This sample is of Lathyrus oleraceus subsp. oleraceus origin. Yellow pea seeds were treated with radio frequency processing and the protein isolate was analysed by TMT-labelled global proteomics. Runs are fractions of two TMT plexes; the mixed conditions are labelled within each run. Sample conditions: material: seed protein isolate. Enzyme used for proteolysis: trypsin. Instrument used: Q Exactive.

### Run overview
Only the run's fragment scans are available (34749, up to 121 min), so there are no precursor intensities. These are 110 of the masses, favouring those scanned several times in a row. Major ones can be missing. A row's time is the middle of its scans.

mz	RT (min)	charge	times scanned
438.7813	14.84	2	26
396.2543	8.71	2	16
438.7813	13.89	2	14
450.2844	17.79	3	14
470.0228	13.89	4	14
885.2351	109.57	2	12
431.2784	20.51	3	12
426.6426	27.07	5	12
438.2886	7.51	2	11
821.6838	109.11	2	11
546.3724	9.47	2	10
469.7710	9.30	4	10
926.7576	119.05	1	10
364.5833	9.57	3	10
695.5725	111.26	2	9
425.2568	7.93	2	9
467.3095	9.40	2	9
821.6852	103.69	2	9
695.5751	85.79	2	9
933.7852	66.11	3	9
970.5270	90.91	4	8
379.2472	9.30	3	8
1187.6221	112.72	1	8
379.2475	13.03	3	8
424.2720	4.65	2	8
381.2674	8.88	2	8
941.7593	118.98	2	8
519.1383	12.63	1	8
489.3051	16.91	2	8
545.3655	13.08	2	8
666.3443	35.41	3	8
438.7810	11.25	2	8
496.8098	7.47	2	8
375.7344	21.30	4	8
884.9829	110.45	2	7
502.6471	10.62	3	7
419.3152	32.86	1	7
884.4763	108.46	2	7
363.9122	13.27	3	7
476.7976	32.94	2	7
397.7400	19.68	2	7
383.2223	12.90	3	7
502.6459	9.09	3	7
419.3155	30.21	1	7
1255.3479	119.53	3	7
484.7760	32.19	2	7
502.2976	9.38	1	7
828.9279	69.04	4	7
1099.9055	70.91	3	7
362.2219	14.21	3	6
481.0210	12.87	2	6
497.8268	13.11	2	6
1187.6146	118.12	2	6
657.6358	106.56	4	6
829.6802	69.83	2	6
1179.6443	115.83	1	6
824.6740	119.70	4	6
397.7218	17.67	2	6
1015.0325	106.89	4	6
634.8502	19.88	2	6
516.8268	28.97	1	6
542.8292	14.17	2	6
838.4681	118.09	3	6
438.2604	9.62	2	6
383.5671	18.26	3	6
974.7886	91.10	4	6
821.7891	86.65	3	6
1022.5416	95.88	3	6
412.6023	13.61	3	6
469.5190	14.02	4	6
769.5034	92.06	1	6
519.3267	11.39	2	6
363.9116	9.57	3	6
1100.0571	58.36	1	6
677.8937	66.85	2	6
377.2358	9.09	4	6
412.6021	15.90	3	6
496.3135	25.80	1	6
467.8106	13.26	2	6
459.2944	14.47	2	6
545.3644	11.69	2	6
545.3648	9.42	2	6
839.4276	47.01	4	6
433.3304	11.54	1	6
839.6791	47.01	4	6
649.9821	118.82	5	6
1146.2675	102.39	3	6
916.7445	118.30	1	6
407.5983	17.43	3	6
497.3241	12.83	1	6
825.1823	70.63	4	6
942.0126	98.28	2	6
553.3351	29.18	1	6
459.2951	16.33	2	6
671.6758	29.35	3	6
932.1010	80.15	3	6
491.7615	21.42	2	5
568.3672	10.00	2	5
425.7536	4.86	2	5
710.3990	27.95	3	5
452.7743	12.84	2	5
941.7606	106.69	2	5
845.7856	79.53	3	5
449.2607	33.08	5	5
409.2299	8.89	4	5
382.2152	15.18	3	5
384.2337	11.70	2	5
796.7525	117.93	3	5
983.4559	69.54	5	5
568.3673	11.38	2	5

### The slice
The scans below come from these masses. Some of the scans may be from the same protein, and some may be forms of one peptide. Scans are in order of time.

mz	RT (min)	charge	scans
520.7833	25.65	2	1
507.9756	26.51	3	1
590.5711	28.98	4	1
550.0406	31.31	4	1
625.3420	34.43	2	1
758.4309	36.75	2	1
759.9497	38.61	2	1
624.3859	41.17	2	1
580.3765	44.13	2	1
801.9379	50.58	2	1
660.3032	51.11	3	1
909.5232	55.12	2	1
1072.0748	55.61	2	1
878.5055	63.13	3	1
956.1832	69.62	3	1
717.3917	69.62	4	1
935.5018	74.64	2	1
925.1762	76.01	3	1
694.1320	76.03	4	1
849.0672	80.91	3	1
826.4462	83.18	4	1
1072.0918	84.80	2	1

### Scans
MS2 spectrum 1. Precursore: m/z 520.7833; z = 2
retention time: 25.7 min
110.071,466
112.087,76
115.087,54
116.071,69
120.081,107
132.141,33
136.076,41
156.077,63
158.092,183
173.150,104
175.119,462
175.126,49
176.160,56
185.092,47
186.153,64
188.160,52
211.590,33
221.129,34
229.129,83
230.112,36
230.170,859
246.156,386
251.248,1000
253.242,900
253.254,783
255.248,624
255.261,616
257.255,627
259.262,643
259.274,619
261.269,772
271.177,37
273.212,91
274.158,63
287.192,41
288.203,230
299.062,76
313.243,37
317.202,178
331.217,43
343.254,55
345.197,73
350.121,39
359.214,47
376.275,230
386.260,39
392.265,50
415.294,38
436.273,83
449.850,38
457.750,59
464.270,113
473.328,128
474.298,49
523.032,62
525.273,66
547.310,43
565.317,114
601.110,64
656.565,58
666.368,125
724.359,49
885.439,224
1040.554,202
Candidate: [TMT6plex]-SFTTEAR
Confidence: leaning
Other contenders: none found
Ions assigned: 175.119 -> y1, 246.156 -> y2, 724.359 -> y6, 317.202 -> b1, 464.270 -> b2, 565.317 -> b3, 666.368 -> b4, 158.092 -> y1-NH3, 229.129 -> y2-NH3, 230.112 -> y4-NH3^2, 547.310 -> b3-H2O, 436.273 -> a2, 1040.554 -> precursor, 112.087 -> R-NH3 immonium, 120.081 -> F immonium, 230.170 -> tag ion

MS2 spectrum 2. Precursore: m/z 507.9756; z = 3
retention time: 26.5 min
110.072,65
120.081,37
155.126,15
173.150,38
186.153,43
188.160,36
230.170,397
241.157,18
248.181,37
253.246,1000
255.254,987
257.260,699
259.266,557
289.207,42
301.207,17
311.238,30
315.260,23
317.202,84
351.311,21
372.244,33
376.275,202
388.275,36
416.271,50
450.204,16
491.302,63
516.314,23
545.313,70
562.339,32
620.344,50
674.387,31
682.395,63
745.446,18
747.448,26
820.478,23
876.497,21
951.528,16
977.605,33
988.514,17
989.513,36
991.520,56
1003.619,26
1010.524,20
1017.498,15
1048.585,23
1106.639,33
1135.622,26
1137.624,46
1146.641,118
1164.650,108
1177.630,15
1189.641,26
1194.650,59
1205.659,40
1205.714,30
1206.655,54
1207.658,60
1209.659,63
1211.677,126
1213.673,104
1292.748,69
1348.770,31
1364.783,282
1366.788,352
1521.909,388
Candidate: [TMT6plex]-SVEK[TMT6plex]EDK[TMT6plex]
Confidence: fairly confident
Other contenders: none found
Ions assigned: 376.275 -> y1, 491.302 -> y2, 620.344 -> y3, 977.605 -> y4, 1106.639 -> y5, 1205.714 -> y6, 317.202 -> b1, 416.271 -> b2, 545.313 -> b3, 516.314 -> b5^2, 1146.641 -> b6, 289.207 -> a1, 388.275 -> a2, 1521.909 -> precursor, 230.170 -> tag ion

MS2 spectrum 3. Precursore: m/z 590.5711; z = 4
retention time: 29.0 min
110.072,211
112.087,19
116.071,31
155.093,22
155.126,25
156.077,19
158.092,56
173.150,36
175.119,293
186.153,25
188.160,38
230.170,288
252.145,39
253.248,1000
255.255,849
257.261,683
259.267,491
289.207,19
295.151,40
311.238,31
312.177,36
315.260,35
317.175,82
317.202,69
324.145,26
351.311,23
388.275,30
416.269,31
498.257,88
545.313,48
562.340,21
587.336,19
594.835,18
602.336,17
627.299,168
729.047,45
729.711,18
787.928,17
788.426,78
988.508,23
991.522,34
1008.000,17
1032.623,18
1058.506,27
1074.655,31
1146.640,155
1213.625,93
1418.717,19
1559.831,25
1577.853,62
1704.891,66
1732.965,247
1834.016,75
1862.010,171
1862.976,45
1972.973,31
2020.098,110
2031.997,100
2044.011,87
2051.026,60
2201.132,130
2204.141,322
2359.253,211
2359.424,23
Compared with scan 2, this peptide measures about 837.35 Da heavier. Shared peaks include that scan's b1, b2, b3 and b6. Moved by the same mass: that scan's y1 to 1213.625 (y7 here).
Candidate: [TMT6plex]-SVEK[TMT6plex]EDK[TMT6plex]NDEWHR
Confidence: confident
Other contenders: none found
Ions assigned: 175.119 -> y1, 312.177 -> y2, 498.257 -> y3, 627.299 -> y4, 1213.625 -> y7, 317.202 -> b1, 416.269 -> b2, 545.313 -> b3, 1146.640 -> b6, 1732.965 -> b9, 1862.010 -> b10, 729.047 -> b12^3, 158.092 -> y1-NH3, 295.151 -> y2-NH3, 289.207 -> a1, 388.275 -> a2, 1834.016 -> a10, 2359.253 -> precursor, 587.336 -> internal-DK[TMT6plex]N, 602.336 -> internal-K[TMT6plex]ED, 110.072 -> H immonium, 112.087 -> R-NH3 immonium, 230.170 -> tag ion

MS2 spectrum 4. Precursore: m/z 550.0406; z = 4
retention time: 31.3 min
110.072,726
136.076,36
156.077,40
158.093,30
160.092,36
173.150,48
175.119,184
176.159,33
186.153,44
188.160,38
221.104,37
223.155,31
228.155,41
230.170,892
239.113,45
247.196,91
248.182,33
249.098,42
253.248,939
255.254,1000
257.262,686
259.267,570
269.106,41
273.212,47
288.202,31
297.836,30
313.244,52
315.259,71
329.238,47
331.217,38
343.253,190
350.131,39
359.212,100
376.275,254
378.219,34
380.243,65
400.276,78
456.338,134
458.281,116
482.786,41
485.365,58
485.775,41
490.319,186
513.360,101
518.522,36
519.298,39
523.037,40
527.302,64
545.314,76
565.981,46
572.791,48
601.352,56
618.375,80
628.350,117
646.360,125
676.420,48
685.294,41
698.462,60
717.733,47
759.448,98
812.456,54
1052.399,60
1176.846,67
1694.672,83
Candidate: [TMT6plex]-EVSTLTQMHEGHQNK[TMT6plex]
Confidence: confident
Other contenders: none found
Ions assigned: 376.275 -> y1, 490.319 -> y2, 618.375 -> y3, 378.219 -> y4^2, 812.456 -> y5, 359.212 -> b1, 458.281 -> b2, 545.314 -> b3, 646.360 -> b4, 759.448 -> b5, 601.352 -> y3-NH3, 527.302 -> b3-H2O, 628.350 -> b4-H2O, 331.217 -> a1, 110.072 -> H immonium, 230.170 -> tag ion

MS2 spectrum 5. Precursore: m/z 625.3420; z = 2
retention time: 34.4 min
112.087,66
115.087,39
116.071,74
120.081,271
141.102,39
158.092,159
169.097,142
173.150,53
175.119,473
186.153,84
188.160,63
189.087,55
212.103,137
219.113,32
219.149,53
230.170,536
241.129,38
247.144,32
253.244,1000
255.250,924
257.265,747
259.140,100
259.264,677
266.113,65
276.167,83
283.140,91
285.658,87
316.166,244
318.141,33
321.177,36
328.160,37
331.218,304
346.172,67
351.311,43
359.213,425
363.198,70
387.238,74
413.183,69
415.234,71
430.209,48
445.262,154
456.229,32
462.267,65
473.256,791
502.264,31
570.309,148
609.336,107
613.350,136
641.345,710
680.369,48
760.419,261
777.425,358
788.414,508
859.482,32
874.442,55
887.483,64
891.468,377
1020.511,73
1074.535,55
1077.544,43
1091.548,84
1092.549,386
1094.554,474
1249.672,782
Candidate: [TMT6plex]-ENPAFVSTR
Confidence: confident
Other contenders: none found
Ions assigned: 175.119 -> y1, 276.167 -> y2, 363.198 -> y3, 462.267 -> y4, 609.336 -> y5, 680.369 -> y6, 777.425 -> y7, 891.468 -> y8, 359.213 -> b1, 473.256 -> b2, 570.309 -> b3, 641.345 -> b4, 788.414 -> b5, 887.483 -> b6, 158.092 -> y1-NH3, 259.140 -> y2-NH3, 346.172 -> y3-NH3, 874.442 -> y8-NH3, 456.229 -> b2-NH3, 331.218 -> a1, 445.262 -> a2, 613.350 -> a4, 760.419 -> a5, 859.482 -> a6, 1249.672 -> precursor, 141.102 -> internal-PA-CO, 169.097 -> internal-PA, 189.087 -> internal-ST, 212.103 -> internal-NP, 219.113 -> internal-AF, 219.149 -> internal-FV-CO, 247.144 -> internal-FV, 283.140 -> internal-NPA, 316.166 -> internal-PAF, 415.234 -> internal-PAFV, 430.209 -> internal-NPAF, 502.264 -> internal-PAFVS, 112.087 -> R-NH3 immonium, 120.081 -> F immonium, 230.170 -> tag ion

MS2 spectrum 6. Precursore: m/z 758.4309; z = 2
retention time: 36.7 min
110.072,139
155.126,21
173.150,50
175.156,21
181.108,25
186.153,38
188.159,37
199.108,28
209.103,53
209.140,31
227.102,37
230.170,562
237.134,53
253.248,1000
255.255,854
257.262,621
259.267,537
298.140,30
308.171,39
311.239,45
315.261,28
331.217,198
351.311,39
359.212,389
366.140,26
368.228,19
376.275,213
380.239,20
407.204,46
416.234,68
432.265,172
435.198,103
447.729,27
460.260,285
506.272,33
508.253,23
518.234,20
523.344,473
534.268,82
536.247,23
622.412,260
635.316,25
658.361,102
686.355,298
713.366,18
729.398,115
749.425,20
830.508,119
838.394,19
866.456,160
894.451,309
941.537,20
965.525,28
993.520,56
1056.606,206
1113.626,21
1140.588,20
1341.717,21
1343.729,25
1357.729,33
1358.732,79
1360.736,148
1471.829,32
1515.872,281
Candidate: [TMT6plex]-ETPEAHVFK[TMT6plex]
Confidence: confident
Other contenders: none found
Ions assigned: 376.275 -> y1, 523.344 -> y2, 622.412 -> y3, 380.239 -> y4^2, 830.508 -> y5, 1056.606 -> y7, 359.212 -> b1, 460.260 -> b2, 686.355 -> b4, 894.451 -> b6, 447.729 -> b6^2, 993.520 -> b7, 1140.588 -> b8, 941.537 -> y6-H2O, 331.217 -> a1, 432.265 -> a2, 658.361 -> a4, 866.456 -> a6, 965.525 -> a7, 749.425 -> precursor-H2O^2, 298.140 -> internal-PEA, 308.171 -> internal-AHV, 435.198 -> internal-PEAH, 534.268 -> internal-PEAHV, 110.072 -> H immonium, 230.170 -> tag ion

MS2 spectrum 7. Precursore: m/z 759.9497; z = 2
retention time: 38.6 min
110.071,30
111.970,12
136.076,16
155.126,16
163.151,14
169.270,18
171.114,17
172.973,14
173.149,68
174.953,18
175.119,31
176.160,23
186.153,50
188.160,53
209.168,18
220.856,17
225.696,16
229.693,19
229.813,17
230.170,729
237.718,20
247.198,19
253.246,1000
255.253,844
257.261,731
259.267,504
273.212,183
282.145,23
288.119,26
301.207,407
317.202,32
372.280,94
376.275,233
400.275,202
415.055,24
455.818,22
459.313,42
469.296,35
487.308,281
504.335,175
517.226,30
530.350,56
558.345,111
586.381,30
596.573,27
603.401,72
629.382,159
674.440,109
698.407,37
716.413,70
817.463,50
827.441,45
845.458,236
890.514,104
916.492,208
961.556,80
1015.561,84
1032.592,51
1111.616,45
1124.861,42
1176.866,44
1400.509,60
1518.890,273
Candidate: [TMT6plex]-AVSAASEAVQK[TMT6plex]
Confidence: confident
Other contenders: none found
Ions assigned: 376.275 -> y1, 504.335 -> y2, 603.401 -> y3, 674.440 -> y4, 890.514 -> y6, 961.556 -> y7, 1032.592 -> y8, 301.207 -> b1, 400.275 -> b2, 487.308 -> b3, 558.345 -> b4, 629.382 -> b5, 716.413 -> b6, 845.458 -> b7, 916.492 -> b8, 1015.561 -> b9, 586.381 -> y3-NH3, 469.296 -> b3-H2O, 698.407 -> b6-H2O, 827.441 -> b7-H2O, 273.212 -> a1, 372.280 -> a2, 459.313 -> a3, 530.350 -> a4, 817.463 -> a7, 1518.890 -> precursor, 288.119 -> internal-ASE, 230.170 -> tag ion

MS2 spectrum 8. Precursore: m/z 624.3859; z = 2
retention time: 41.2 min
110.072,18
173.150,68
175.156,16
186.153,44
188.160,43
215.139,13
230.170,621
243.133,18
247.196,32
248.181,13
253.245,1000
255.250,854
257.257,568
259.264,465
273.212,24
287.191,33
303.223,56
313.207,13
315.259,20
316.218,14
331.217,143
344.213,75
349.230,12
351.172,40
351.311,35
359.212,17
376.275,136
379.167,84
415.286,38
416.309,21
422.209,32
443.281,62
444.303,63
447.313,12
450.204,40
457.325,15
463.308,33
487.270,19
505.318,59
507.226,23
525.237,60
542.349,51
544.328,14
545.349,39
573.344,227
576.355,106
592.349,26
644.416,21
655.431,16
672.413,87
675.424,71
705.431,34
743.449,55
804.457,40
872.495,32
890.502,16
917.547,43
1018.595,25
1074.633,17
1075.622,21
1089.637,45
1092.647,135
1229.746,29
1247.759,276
Candidate: [TMT6plex]-TLEVAEK[TMT6plex]
Confidence: confident
Other contenders: none found
Ions assigned: 376.275 -> y1, 505.318 -> y2, 576.355 -> y3, 675.424 -> y4, 917.547 -> y6, 331.217 -> b1, 444.303 -> b2, 573.344 -> b3, 672.413 -> b4, 743.449 -> b5, 872.495 -> b6, 303.223 -> a1, 416.309 -> a2, 545.349 -> a3, 644.416 -> a4, 1247.759 -> precursor, 230.170 -> tag ion

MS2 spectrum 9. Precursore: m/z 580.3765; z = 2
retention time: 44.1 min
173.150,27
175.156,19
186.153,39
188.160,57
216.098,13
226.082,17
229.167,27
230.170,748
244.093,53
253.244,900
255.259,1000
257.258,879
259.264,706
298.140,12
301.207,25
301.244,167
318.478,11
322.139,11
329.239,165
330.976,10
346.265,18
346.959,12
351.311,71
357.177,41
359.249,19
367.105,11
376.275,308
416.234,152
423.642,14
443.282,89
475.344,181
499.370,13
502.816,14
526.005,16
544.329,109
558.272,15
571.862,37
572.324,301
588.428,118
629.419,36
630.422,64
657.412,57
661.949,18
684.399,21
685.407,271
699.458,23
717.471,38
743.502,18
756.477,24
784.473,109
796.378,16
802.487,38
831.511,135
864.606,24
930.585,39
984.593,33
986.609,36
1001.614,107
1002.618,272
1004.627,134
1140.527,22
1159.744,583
Candidate: [TMT6plex]-VGGEIVK[TMT6plex]
Confidence: fairly confident
Other contenders: none found
Ions assigned: 376.275 -> y1, 475.344 -> y2, 588.428 -> y3, 717.471 -> y4, 831.511 -> y6, 329.239 -> b1, 443.282 -> b3, 572.324 -> b4, 685.407 -> b5, 784.473 -> b6, 359.249 -> y1-NH3, 699.458 -> y4-H2O, 756.477 -> y5-H2O, 301.244 -> a1, 544.329 -> a4, 657.412 -> a5, 571.862 -> precursor-NH3^2, 1159.744 -> precursor, 226.082 -> internal-GGE-H2O, 244.093 -> internal-GGE, 357.177 -> internal-GGEI, 230.170 -> tag ion

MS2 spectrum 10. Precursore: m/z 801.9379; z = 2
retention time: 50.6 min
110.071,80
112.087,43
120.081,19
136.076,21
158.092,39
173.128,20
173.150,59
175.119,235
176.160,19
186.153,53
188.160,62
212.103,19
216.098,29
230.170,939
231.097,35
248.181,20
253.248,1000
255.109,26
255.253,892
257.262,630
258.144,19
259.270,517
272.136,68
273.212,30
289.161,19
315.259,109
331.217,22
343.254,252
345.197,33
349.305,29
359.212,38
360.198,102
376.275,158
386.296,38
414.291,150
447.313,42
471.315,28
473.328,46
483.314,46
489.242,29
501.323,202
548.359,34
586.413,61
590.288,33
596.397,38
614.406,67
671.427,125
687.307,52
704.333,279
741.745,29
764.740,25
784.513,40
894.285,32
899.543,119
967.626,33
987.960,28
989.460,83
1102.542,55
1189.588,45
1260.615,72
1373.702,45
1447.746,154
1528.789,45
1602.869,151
Candidate: [TMT6plex]-LASIGLDNTEANR
Confidence: confident
Other contenders: none found
Ions assigned: 175.119 -> y1, 289.161 -> y2, 360.198 -> y3, 489.242 -> y4, 590.288 -> y5, 704.333 -> y6, 989.460 -> y9, 1102.542 -> y10, 1189.588 -> y11, 1260.615 -> y12, 343.254 -> b1, 414.291 -> b2, 501.323 -> b3, 614.406 -> b4, 671.427 -> b5, 784.513 -> b6, 899.543 -> b7, 158.092 -> y1-NH3, 272.136 -> y2-NH3, 687.307 -> y6-NH3, 483.314 -> b3-H2O, 596.397 -> b4-H2O, 315.259 -> a1, 386.296 -> a2, 473.328 -> a3, 586.413 -> a4, 1602.869 -> precursor, 258.144 -> internal-SIG, 112.087 -> R-NH3 immonium, 230.170 -> tag ion

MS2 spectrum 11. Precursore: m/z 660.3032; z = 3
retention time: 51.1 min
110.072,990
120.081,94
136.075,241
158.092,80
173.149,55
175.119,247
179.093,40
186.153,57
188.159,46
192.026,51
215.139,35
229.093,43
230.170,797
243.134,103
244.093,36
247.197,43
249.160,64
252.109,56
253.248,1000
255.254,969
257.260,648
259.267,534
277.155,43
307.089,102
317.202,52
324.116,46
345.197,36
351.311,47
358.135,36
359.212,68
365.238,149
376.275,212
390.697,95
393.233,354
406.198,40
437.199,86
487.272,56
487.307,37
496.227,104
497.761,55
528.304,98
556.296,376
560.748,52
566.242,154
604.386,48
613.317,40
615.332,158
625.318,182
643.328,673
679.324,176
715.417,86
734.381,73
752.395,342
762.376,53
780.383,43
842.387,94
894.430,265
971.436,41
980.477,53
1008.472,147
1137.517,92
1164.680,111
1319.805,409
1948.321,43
Candidate: [+229.1629]-YYSHNNEYLEIC[+45.9877]R
Confidence: fairly confident
Other contenders: none found
Ions assigned: 175.119 -> y1, 324.116 -> y2, 437.199 -> y3, 566.242 -> y4, 679.324 -> y5, 842.387 -> y6, 971.436 -> y7, 393.233 -> b1, 556.296 -> b2, 643.328 -> b3, 780.383 -> b4, 390.697 -> b4^2, 894.430 -> b5, 1008.472 -> b6, 1137.517 -> b7, 158.092 -> y1-NH3, 307.089 -> y2-NH3, 625.318 -> b3-H2O, 762.376 -> b4-H2O, 496.227 -> b6-NH3^2, 560.748 -> b7-NH3^2, 365.238 -> a1, 528.304 -> a2, 615.332 -> a3, 752.395 -> a4, 980.477 -> a6, 215.139 -> internal-LE-CO, 229.093 -> internal-NN, 243.134 -> internal-LE, 244.093 -> internal-NE, 249.160 -> internal-YL-CO, 252.109 -> internal-HN, 277.155 -> internal-YL, 358.135 -> internal-NNE, 406.198 -> internal-EYL, 110.072 -> H immonium, 136.075 -> Y immonium, 230.170 -> tag ion

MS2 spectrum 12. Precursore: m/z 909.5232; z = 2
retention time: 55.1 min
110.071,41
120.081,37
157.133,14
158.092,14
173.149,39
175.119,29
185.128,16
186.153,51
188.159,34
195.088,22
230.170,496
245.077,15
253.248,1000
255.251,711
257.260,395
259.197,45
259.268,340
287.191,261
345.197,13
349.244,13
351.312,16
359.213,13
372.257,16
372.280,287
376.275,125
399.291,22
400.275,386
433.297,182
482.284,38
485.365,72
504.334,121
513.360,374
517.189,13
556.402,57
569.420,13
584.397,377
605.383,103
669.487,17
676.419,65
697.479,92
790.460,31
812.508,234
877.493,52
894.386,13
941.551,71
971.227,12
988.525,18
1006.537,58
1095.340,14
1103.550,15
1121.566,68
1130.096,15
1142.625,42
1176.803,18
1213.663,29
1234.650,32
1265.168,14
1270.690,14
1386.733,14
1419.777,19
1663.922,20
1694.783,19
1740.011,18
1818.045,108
Candidate: [TMT6plex]-GILAIDESNATAGK[TMT6plex]
Confidence: confident
Other contenders: none found
Ions assigned: 376.275 -> y1, 433.297 -> y2, 504.334 -> y3, 605.383 -> y4, 676.419 -> y5, 790.460 -> y6, 877.493 -> y7, 1006.537 -> y8, 1121.566 -> y9, 1234.650 -> y10, 287.191 -> b1, 400.275 -> b2, 513.360 -> b3, 584.397 -> b4, 697.479 -> b5, 812.508 -> b6, 941.551 -> b7, 1142.625 -> b9, 1213.663 -> b10, 988.525 -> y8-H2O, 1103.550 -> y9-H2O, 259.197 -> a1, 372.280 -> a2, 485.365 -> a3, 556.402 -> a4, 669.487 -> a5, 1818.045 -> precursor, 157.133 -> internal-LA-CO, 185.128 -> internal-LA, 245.077 -> internal-DE, 230.170 -> tag ion

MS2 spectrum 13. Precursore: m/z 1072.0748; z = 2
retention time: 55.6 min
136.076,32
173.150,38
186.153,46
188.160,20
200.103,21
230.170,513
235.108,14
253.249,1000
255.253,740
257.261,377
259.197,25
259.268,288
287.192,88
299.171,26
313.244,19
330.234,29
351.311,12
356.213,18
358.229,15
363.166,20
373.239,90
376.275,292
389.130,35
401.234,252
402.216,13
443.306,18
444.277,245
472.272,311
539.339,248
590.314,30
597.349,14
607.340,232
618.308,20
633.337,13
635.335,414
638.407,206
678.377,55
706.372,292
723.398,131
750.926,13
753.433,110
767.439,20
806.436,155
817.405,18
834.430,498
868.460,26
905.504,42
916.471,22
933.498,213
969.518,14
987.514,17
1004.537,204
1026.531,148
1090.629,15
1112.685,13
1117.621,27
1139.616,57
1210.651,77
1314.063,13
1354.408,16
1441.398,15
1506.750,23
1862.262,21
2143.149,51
Candidate: [TMT6plex]-GNAYAQVAIGTDDVYK[TMT6plex]
Confidence: confident
Other contenders: none found
Ions assigned: 376.275 -> y1, 539.339 -> y2, 638.407 -> y3, 753.433 -> y4, 868.460 -> y5, 1026.531 -> y7, 1139.616 -> y8, 1210.651 -> y9, 287.192 -> b1, 401.234 -> b2, 472.272 -> b3, 635.335 -> b4, 706.372 -> b5, 834.430 -> b6, 933.498 -> b7, 1004.537 -> b8, 1117.621 -> b9, 618.308 -> b4-NH3, 817.405 -> b6-NH3, 916.471 -> b7-NH3, 987.514 -> b8-NH3, 259.197 -> a1, 373.239 -> a2, 444.277 -> a3, 607.340 -> a4, 678.377 -> a5, 806.436 -> a6, 905.504 -> a7, 2143.149 -> precursor, 200.103 -> internal-AQ, 235.108 -> internal-AY, 299.171 -> internal-AQV, 363.166 -> internal-YAQ, 389.130 -> internal-GTDD, 136.076 -> Y immonium, 230.170 -> tag ion

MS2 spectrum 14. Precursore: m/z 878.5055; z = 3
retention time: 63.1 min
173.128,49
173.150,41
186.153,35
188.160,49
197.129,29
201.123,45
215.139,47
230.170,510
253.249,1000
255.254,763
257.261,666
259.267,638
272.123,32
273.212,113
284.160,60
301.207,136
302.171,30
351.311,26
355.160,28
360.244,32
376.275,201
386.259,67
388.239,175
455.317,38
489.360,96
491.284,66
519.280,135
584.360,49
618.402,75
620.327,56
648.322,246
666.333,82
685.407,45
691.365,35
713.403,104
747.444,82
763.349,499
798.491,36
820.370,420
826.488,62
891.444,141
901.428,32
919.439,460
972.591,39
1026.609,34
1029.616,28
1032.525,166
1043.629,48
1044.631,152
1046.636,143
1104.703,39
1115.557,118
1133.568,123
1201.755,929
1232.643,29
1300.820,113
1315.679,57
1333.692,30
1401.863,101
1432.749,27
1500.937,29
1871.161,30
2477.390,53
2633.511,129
Candidate: [TMT6plex]-ASMEN[Deamidated]GVLTVTVPK[TMT6plex]EEIK[TMT6plex]
Confidence: confident
Other contenders: none found
Ions assigned: 376.275 -> y1, 489.360 -> y2, 618.402 -> y3, 747.444 -> y4, 1104.703 -> y5, 1201.755 -> y6, 1300.820 -> y7, 1401.863 -> y8, 1500.937 -> y9, 1871.161 -> y13, 301.207 -> b1, 388.239 -> b2, 519.280 -> b3, 648.322 -> b4, 763.349 -> b5, 820.370 -> b6, 919.439 -> b7, 1032.525 -> b8, 1133.568 -> b9, 1232.643 -> b10, 1333.692 -> b11, 1432.749 -> b12, 901.428 -> b7-H2O, 1115.557 -> b9-H2O, 1315.679 -> b11-H2O, 273.212 -> a1, 360.244 -> a2, 491.284 -> a3, 620.327 -> a4, 891.444 -> a7, 2633.511 -> precursor, 173.128 -> internal-TV-CO, 197.129 -> internal-VP, 201.123 -> internal-TV, 215.139 -> internal-LT, 272.123 -> internal-N[Deamidated]GV, 284.160 -> internal-TVT-H2O, 302.171 -> internal-TVT, 455.317 -> internal-PK[TMT6plex], 584.360 -> internal-PK[TMT6plex]E, 713.403 -> internal-PK[TMT6plex]EE, 826.488 -> internal-PK[TMT6plex]EEI, 230.170 -> tag ion

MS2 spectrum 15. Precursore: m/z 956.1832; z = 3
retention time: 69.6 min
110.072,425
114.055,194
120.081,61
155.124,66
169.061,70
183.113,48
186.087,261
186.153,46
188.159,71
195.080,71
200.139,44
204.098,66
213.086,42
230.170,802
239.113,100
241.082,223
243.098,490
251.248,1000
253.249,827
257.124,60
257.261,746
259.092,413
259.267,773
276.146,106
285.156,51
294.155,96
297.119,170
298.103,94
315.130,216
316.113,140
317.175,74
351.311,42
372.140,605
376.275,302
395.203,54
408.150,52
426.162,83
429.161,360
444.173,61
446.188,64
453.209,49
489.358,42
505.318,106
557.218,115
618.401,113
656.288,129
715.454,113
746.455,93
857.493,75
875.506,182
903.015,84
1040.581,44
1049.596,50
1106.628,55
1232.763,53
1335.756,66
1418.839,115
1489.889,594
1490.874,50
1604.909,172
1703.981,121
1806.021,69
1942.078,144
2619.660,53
Candidate: [Acetyl]-AEEGQVIGVHTVDAWK[TMT6plex]EQLEK[TMT6plex]
Confidence: confident
Other contenders: none found
Ions assigned: 376.275 -> y1, 505.318 -> y2, 618.401 -> y3, 746.455 -> y4, 875.506 -> y5, 1232.763 -> y6, 1418.839 -> y7, 1489.889 -> y8, 1604.909 -> y9, 1703.981 -> y10, 903.015 -> y11^2, 1942.078 -> y12, 1049.596 -> y14^2, 114.055 -> b1, 243.098 -> b2, 372.140 -> b3, 429.161 -> b4, 557.218 -> b5, 656.288 -> b6, 857.493 -> y5-H2O, 1040.581 -> y14-H2O^2, 285.156 -> internal-GQV, 294.155 -> internal-GVH, 297.119 -> internal-EGQ-H2O, 298.103 -> internal-EEG-H2O, 315.130 -> internal-EGQ, 316.113 -> internal-EEG, 395.203 -> internal-GVHT, 444.173 -> internal-EEGQ, 453.209 -> internal-HTVD, 110.072 -> H immonium, 230.170 -> tag ion

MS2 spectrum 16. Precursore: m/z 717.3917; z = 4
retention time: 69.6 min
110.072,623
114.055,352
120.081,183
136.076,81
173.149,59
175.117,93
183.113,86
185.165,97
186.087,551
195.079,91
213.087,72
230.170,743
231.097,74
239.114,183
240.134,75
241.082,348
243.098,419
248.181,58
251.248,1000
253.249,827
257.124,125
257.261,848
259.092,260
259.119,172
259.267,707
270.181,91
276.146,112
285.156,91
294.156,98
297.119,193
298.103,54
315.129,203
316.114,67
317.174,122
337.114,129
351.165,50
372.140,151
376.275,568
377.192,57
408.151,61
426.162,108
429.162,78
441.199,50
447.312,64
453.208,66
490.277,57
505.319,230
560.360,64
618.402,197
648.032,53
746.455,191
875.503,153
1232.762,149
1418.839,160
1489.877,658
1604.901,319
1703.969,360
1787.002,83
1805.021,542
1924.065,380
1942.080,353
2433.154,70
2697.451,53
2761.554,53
Same neutral mass as scan 15, at another charge and at about the same time. Recurring here: scan 15's y4, y5, y6, y7, y8, y9, y10 and y12.
Candidate: [Acetyl]-AEEGQVIGVHTVDAWK[TMT6plex]EQLEK[TMT6plex]
Confidence: confident
Other contenders: none found
Ions assigned: 376.275 -> y1, 505.319 -> y2, 618.402 -> y3, 746.455 -> y4, 875.503 -> y5, 1232.762 -> y6, 1418.839 -> y7, 1489.877 -> y8, 1604.901 -> y9, 1703.969 -> y10, 1805.021 -> y11, 1942.080 -> y12, 648.032 -> y12^3, 114.055 -> b1, 243.098 -> b2, 372.140 -> b3, 429.162 -> b4, 1787.002 -> y11-H2O, 1924.065 -> y12-H2O, 186.087 -> internal-GQ, 231.097 -> internal-EE-CO, 239.114 -> internal-HT, 241.082 -> internal-EE-H2O, 259.092 -> internal-EE, 270.181 -> internal-VIG, 285.156 -> internal-GQV, 294.156 -> internal-GVH, 297.119 -> internal-EGQ-H2O, 298.103 -> internal-EEG-H2O, 315.129 -> internal-EGQ, 316.114 -> internal-EEG, 453.208 -> internal-HTVD, 110.072 -> H immonium, 230.170 -> tag ion

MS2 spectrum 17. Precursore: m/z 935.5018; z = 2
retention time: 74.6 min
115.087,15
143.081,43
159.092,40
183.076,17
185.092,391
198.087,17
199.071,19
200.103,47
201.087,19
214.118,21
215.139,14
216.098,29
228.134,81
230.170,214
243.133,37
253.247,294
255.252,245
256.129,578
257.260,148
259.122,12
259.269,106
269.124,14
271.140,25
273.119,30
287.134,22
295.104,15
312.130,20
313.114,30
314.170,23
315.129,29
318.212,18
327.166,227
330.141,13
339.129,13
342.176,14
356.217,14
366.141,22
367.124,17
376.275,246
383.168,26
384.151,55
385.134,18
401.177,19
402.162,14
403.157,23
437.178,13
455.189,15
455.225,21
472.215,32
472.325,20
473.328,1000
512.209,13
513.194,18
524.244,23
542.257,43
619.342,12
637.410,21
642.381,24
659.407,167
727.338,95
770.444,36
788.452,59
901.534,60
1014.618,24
Candidate: [Acetyl]-AAAAQSNAELLEWPK[TMT6plex]
Confidence: confident
Other contenders: none found
Ions assigned: 376.275 -> y1, 473.328 -> y2, 659.407 -> y3, 788.452 -> y4, 901.534 -> y5, 1014.618 -> y6, 185.092 -> b2, 256.129 -> b3, 327.166 -> b4, 455.225 -> b5, 542.257 -> b6, 727.338 -> b8, 642.381 -> y3-NH3, 770.444 -> y4-H2O, 524.244 -> b6-H2O, 228.134 -> a3, 115.087 -> internal-AA-CO, 143.081 -> internal-AA, 183.076 -> internal-AE-H2O, 198.087 -> internal-QS-H2O, 200.103 -> internal-AQ, 201.087 -> internal-AE, 214.118 -> internal-AAA, 215.139 -> internal-EL-CO, 216.098 -> internal-QS, 243.133 -> internal-EL, 269.124 -> internal-AQS-H2O, 271.140 -> internal-AAQ, 273.119 -> internal-SNA, 287.134 -> internal-AQS, 312.130 -> internal-QSN-H2O, 314.170 -> internal-AEL, 315.129 -> internal-NAE, 330.141 -> internal-QSN, 342.176 -> internal-AAAQ, 356.217 -> internal-ELL, 401.177 -> internal-AQSN, 402.162 -> internal-SNAE, 159.092 -> W immonium, 230.170 -> tag ion

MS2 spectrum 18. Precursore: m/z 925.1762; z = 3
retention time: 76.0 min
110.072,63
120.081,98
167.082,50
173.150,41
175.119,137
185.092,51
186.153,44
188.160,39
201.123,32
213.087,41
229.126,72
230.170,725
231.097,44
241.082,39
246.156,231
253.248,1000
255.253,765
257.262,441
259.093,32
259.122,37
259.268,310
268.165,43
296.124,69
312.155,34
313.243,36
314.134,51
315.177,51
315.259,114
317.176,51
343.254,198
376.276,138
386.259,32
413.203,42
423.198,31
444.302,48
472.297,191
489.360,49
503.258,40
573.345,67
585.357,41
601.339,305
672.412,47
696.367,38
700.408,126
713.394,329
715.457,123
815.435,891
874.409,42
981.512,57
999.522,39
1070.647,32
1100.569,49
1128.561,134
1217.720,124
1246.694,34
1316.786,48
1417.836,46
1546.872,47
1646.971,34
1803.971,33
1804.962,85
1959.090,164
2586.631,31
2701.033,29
Candidate: [TMT6plex]-LEEVDPSEVETVFK[TMT6plex]PLGAEAR
Confidence: confident
Other contenders: none found
Ions assigned: 175.119 -> y1, 246.156 -> y2, 503.258 -> y5, 713.394 -> y7, 1070.647 -> y8, 1217.720 -> y9, 1316.786 -> y10, 1417.836 -> y11, 1546.872 -> y12, 1959.090 -> y16, 343.254 -> b1, 472.297 -> b2, 601.339 -> b3, 700.408 -> b4, 815.435 -> b5, 999.522 -> b7, 1128.561 -> b8, 696.367 -> y7-NH3, 981.512 -> b7-H2O, 315.259 -> a1, 444.302 -> a2, 573.345 -> a3, 672.412 -> a4, 1100.569 -> a8, 167.082 -> internal-PS-H2O, 185.092 -> internal-PS, 201.123 -> internal-TV, 213.087 -> internal-DP, 231.097 -> internal-ET, 241.082 -> internal-EE-H2O, 259.093 -> internal-EE, 268.165 -> internal-PLG, 296.124 -> internal-PSE-H2O, 312.155 -> internal-VDP, 314.134 -> internal-PSE, 413.203 -> internal-PSEV, 120.081 -> F immonium, 230.170 -> tag ion

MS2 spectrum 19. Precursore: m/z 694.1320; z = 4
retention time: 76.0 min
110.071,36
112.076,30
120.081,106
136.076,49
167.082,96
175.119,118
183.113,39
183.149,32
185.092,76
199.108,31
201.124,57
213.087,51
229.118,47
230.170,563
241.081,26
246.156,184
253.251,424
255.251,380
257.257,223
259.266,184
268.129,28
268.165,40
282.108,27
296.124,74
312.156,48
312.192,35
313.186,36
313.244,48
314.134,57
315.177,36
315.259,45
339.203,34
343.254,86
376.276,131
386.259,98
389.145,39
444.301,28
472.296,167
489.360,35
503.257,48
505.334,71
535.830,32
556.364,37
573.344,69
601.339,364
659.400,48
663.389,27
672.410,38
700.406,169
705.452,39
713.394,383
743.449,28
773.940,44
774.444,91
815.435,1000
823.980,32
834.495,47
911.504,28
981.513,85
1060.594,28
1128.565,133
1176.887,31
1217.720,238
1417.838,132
Same neutral mass as scan 18, in a different charge state and at about the same time. Shared peaks include scan 18's b5, b8, y1, y2, y5, y7, y9 and y11.
Candidate: [TMT6plex]-LEEVDPSEVETVFK[TMT6plex]PLGAEAR
Confidence: confident
Other contenders: none found
Ions assigned: 175.119 -> y1, 246.156 -> y2, 503.257 -> y5, 713.394 -> y7, 535.830 -> y8^2, 1217.720 -> y9, 1417.838 -> y11, 773.940 -> y12^2, 343.254 -> b1, 472.296 -> b2, 601.339 -> b3, 700.406 -> b4, 815.435 -> b5, 1128.565 -> b8, 981.513 -> b7-H2O, 315.259 -> a1, 444.301 -> a2, 573.344 -> a3, 672.410 -> a4, 167.082 -> internal-PS-H2O, 183.113 -> internal-TV-H2O, 185.092 -> internal-PS, 201.124 -> internal-TV, 213.087 -> internal-DP, 229.118 -> internal-EV, 268.165 -> internal-PLG, 296.124 -> internal-PSE-H2O, 312.156 -> internal-VDP, 314.134 -> internal-PSE, 339.203 -> internal-PLGA, 505.334 -> internal-FK[TMT6plex], 705.452 -> internal-TVFK[TMT6plex], 120.081 -> F immonium, 230.170 -> tag ion

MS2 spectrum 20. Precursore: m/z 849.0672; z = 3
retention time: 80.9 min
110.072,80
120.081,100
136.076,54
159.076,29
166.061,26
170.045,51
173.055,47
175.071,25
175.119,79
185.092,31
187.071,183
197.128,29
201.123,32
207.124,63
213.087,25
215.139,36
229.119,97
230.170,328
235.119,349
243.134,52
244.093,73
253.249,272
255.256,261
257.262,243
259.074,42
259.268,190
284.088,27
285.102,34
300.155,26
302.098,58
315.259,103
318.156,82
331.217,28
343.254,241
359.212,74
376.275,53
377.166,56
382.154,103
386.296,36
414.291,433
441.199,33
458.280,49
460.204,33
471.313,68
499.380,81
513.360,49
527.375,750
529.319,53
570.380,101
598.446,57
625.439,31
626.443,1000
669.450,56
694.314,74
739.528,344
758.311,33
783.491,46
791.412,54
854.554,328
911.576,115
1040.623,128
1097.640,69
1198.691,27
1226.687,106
Candidate: not identified

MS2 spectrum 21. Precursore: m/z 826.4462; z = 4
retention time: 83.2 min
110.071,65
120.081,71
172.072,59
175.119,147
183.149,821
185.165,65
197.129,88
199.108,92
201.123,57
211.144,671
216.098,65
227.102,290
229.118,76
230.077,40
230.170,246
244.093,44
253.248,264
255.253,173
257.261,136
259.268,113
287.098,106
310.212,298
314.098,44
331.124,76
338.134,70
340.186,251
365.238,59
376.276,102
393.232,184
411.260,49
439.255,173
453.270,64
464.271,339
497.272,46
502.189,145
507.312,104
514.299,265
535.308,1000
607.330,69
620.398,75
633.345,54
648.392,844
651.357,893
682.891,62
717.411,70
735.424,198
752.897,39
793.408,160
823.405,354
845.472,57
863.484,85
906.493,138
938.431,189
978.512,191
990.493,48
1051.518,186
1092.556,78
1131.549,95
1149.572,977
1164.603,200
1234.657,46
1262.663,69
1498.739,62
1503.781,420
Candidate: [TMT6plex]-YAAISQDNGLVPIVEPEILLDGDHPIER
Confidence: confident
Other contenders: none found
Ions assigned: 175.119 -> y1, 514.299 -> y4, 651.357 -> y5, 823.405 -> y7, 938.431 -> y8, 1051.518 -> y9, 1164.603 -> y10, 1503.781 -> y13, 393.232 -> b1, 464.271 -> b2, 535.308 -> b3, 648.392 -> b4, 735.424 -> b5, 863.484 -> b6, 978.512 -> b7, 1092.556 -> b8, 1149.572 -> b9, 1262.663 -> b10, 497.272 -> y4-NH3, 633.345 -> y5-H2O, 717.411 -> b5-H2O, 845.472 -> b6-H2O, 365.238 -> a1, 507.312 -> a3, 620.398 -> a4, 1234.657 -> a10, 172.072 -> internal-NG, 183.149 -> internal-PI-CO, 197.129 -> internal-VP, 199.108 -> internal-EP-CO, 201.123 -> internal-IS, 211.144 -> internal-PI, 216.098 -> internal-SQ, 227.102 -> internal-EP, 229.118 -> internal-VE, 230.077 -> internal-DN, 244.093 -> internal-QD, 287.098 -> internal-DNG, 310.212 -> internal-LVP, 331.124 -> internal-SQD, 340.186 -> internal-PEI, 439.255 -> internal-PIVE, 453.270 -> internal-PEIL, 110.071 -> H immonium, 230.170 -> tag ion

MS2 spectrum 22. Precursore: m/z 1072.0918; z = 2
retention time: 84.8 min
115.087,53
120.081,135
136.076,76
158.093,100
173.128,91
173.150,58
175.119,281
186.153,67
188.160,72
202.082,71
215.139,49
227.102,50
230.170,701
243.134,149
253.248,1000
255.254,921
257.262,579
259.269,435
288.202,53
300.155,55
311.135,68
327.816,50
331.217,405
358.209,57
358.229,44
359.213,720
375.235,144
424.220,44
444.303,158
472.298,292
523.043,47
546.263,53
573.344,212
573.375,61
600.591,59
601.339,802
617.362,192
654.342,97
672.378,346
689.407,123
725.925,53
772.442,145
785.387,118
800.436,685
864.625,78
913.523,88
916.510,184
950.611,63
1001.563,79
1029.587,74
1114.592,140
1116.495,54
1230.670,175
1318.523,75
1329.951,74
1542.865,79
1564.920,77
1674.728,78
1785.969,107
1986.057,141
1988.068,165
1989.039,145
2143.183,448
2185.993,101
Candidate: [TMT6plex]-ELEAQISNLGLELESLR
Confidence: confident
Other contenders: none found
Ions assigned: 175.119 -> y1, 288.202 -> y2, 375.235 -> y3, 617.362 -> y5, 916.510 -> y8, 1029.587 -> y9, 1230.670 -> y11, 359.213 -> b1, 472.298 -> b2, 601.339 -> b3, 672.378 -> b4, 800.436 -> b5, 913.523 -> b6, 1114.592 -> b8, 158.093 -> y1-NH3, 358.209 -> y3-NH3, 331.217 -> a1, 444.303 -> a2, 573.344 -> a3, 772.442 -> a5, 2143.183 -> precursor, 202.082 -> internal-SN, 215.139 -> internal-LE-CO, 243.134 -> internal-LE, 300.155 -> internal-GLE, 230.170 -> tag ion

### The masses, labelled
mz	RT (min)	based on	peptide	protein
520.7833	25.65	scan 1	[TMT6plex]-SFTTEAR (uncertain)	NAB domain-containing protein (A0A9D4VIP6), if the peptide is right
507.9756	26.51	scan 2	[TMT6plex]-SVEK[TMT6plex]EDK[TMT6plex]	HSP18.1
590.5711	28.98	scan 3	[TMT6plex]-SVEK[TMT6plex]EDK[TMT6plex]NDEWHR	HSP18.1
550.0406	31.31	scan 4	[TMT6plex]-EVSTLTQMHEGHQNK[TMT6plex]	NAB domain-containing protein (A0A9D4VIP6)
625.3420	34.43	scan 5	[TMT6plex]-ENPAFVSTR	HSP18.1
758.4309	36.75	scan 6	[TMT6plex]-ETPEAHVFK[TMT6plex]	HSP18.1
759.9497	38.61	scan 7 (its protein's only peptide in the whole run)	[TMT6plex]-AVSAASEAVQK[TMT6plex]	3-methyl-2-oxobutanoate hydroxymethyltransferase (A0A9D4XIT7) (rests on one peptide)
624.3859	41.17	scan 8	[TMT6plex]-TLEVAEK[TMT6plex]	Fructose-bisphosphate aldolase (A0A9D4WGV9)
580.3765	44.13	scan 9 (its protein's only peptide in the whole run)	[TMT6plex]-VGGEIVK[TMT6plex]	Uncharacterized protein (A0A9D5GZA2) (rests on one peptide)
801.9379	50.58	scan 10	[TMT6plex]-LASIGLDNTEANR	Fructose-bisphosphate aldolase (A0A9D4WGV9)
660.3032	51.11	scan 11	[+229.1629]-YYSHNNEYLEIC[+45.9877]R	26S proteasome non-ATPase regulatory subunit 12 A, variant 2 (A0A9D4ZVW5)
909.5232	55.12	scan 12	[TMT6plex]-GILAIDESNATAGK[TMT6plex]	Fructose-bisphosphate aldolase (A0A9D4WGV9)
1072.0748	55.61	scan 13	[TMT6plex]-GNAYAQVAIGTDDVYK[TMT6plex]	Lactoylglutathione lyase (A0A9D5BNS8)
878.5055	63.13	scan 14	[TMT6plex]-ASMEN[Deamidated]GVLTVTVPK[TMT6plex]EEIK[TMT6plex]	HSP18.1
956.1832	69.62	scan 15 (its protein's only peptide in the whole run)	[Acetyl]-AEEGQVIGVHTVDAWK[TMT6plex]EQLEK[TMT6plex]	Thioredoxin h (Q8GUR9) (rests on one peptide)
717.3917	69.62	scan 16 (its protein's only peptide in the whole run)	[Acetyl]-AEEGQVIGVHTVDAWK[TMT6plex]EQLEK[TMT6plex]	Thioredoxin h (Q8GUR9) (rests on one peptide)
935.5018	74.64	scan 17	[Acetyl]-AAAAQSNAELLEWPK[TMT6plex]	Lactoylglutathione lyase (A0A9D5BNS8)
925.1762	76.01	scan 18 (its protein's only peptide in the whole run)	[TMT6plex]-LEEVDPSEVETVFK[TMT6plex]PLGAEAR	3-hydroxyisobutyryl-CoA hydrolase (A0A9D4VHU9) (rests on one peptide)
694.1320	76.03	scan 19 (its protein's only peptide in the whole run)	[TMT6plex]-LEEVDPSEVETVFK[TMT6plex]PLGAEAR	3-hydroxyisobutyryl-CoA hydrolase (A0A9D4VHU9) (rests on one peptide)
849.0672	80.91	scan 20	unknown	-
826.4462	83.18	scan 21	[TMT6plex]-YAAISQDNGLVPIVEPEILLDGDHPIER	Fructose-bisphosphate aldolase (A0A9D4WGV9)
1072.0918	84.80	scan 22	[TMT6plex]-ELEAQISNLGLELESLR	NAB domain-containing protein (A0A9D4VIP6)

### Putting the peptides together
- Scans 2, 3, 5, 6 and 14: 5 peptides of 18.1 kDa class I heat shock protein (HSP18.1, P19243). These scans cover residues 44-52, 57-65, 93-105 and 130-147 of its 158 residues.
- Scans 4 and 22: 2 peptides of NAB domain-containing protein (KIW84_070753, A0A9D4VIP6). These scans cover residues 417-431 and 502-518 of its 1613 residues. Scan 1 may belong here too.
- Scans 8, 10, 12 and 21: 4 peptides of Fructose-bisphosphate aldolase (KIW84_065976, A0A9D4WGV9). These scans cover residues 60-73, 75-87 and 203-237 of its 390 residues.
- Scans 13 and 17: 2 peptides of Lactoylglutathione lyase (KIW84_014886, A0A9D5BNS8). These scans cover residues 2-16 and 218-233 of its 287 residues.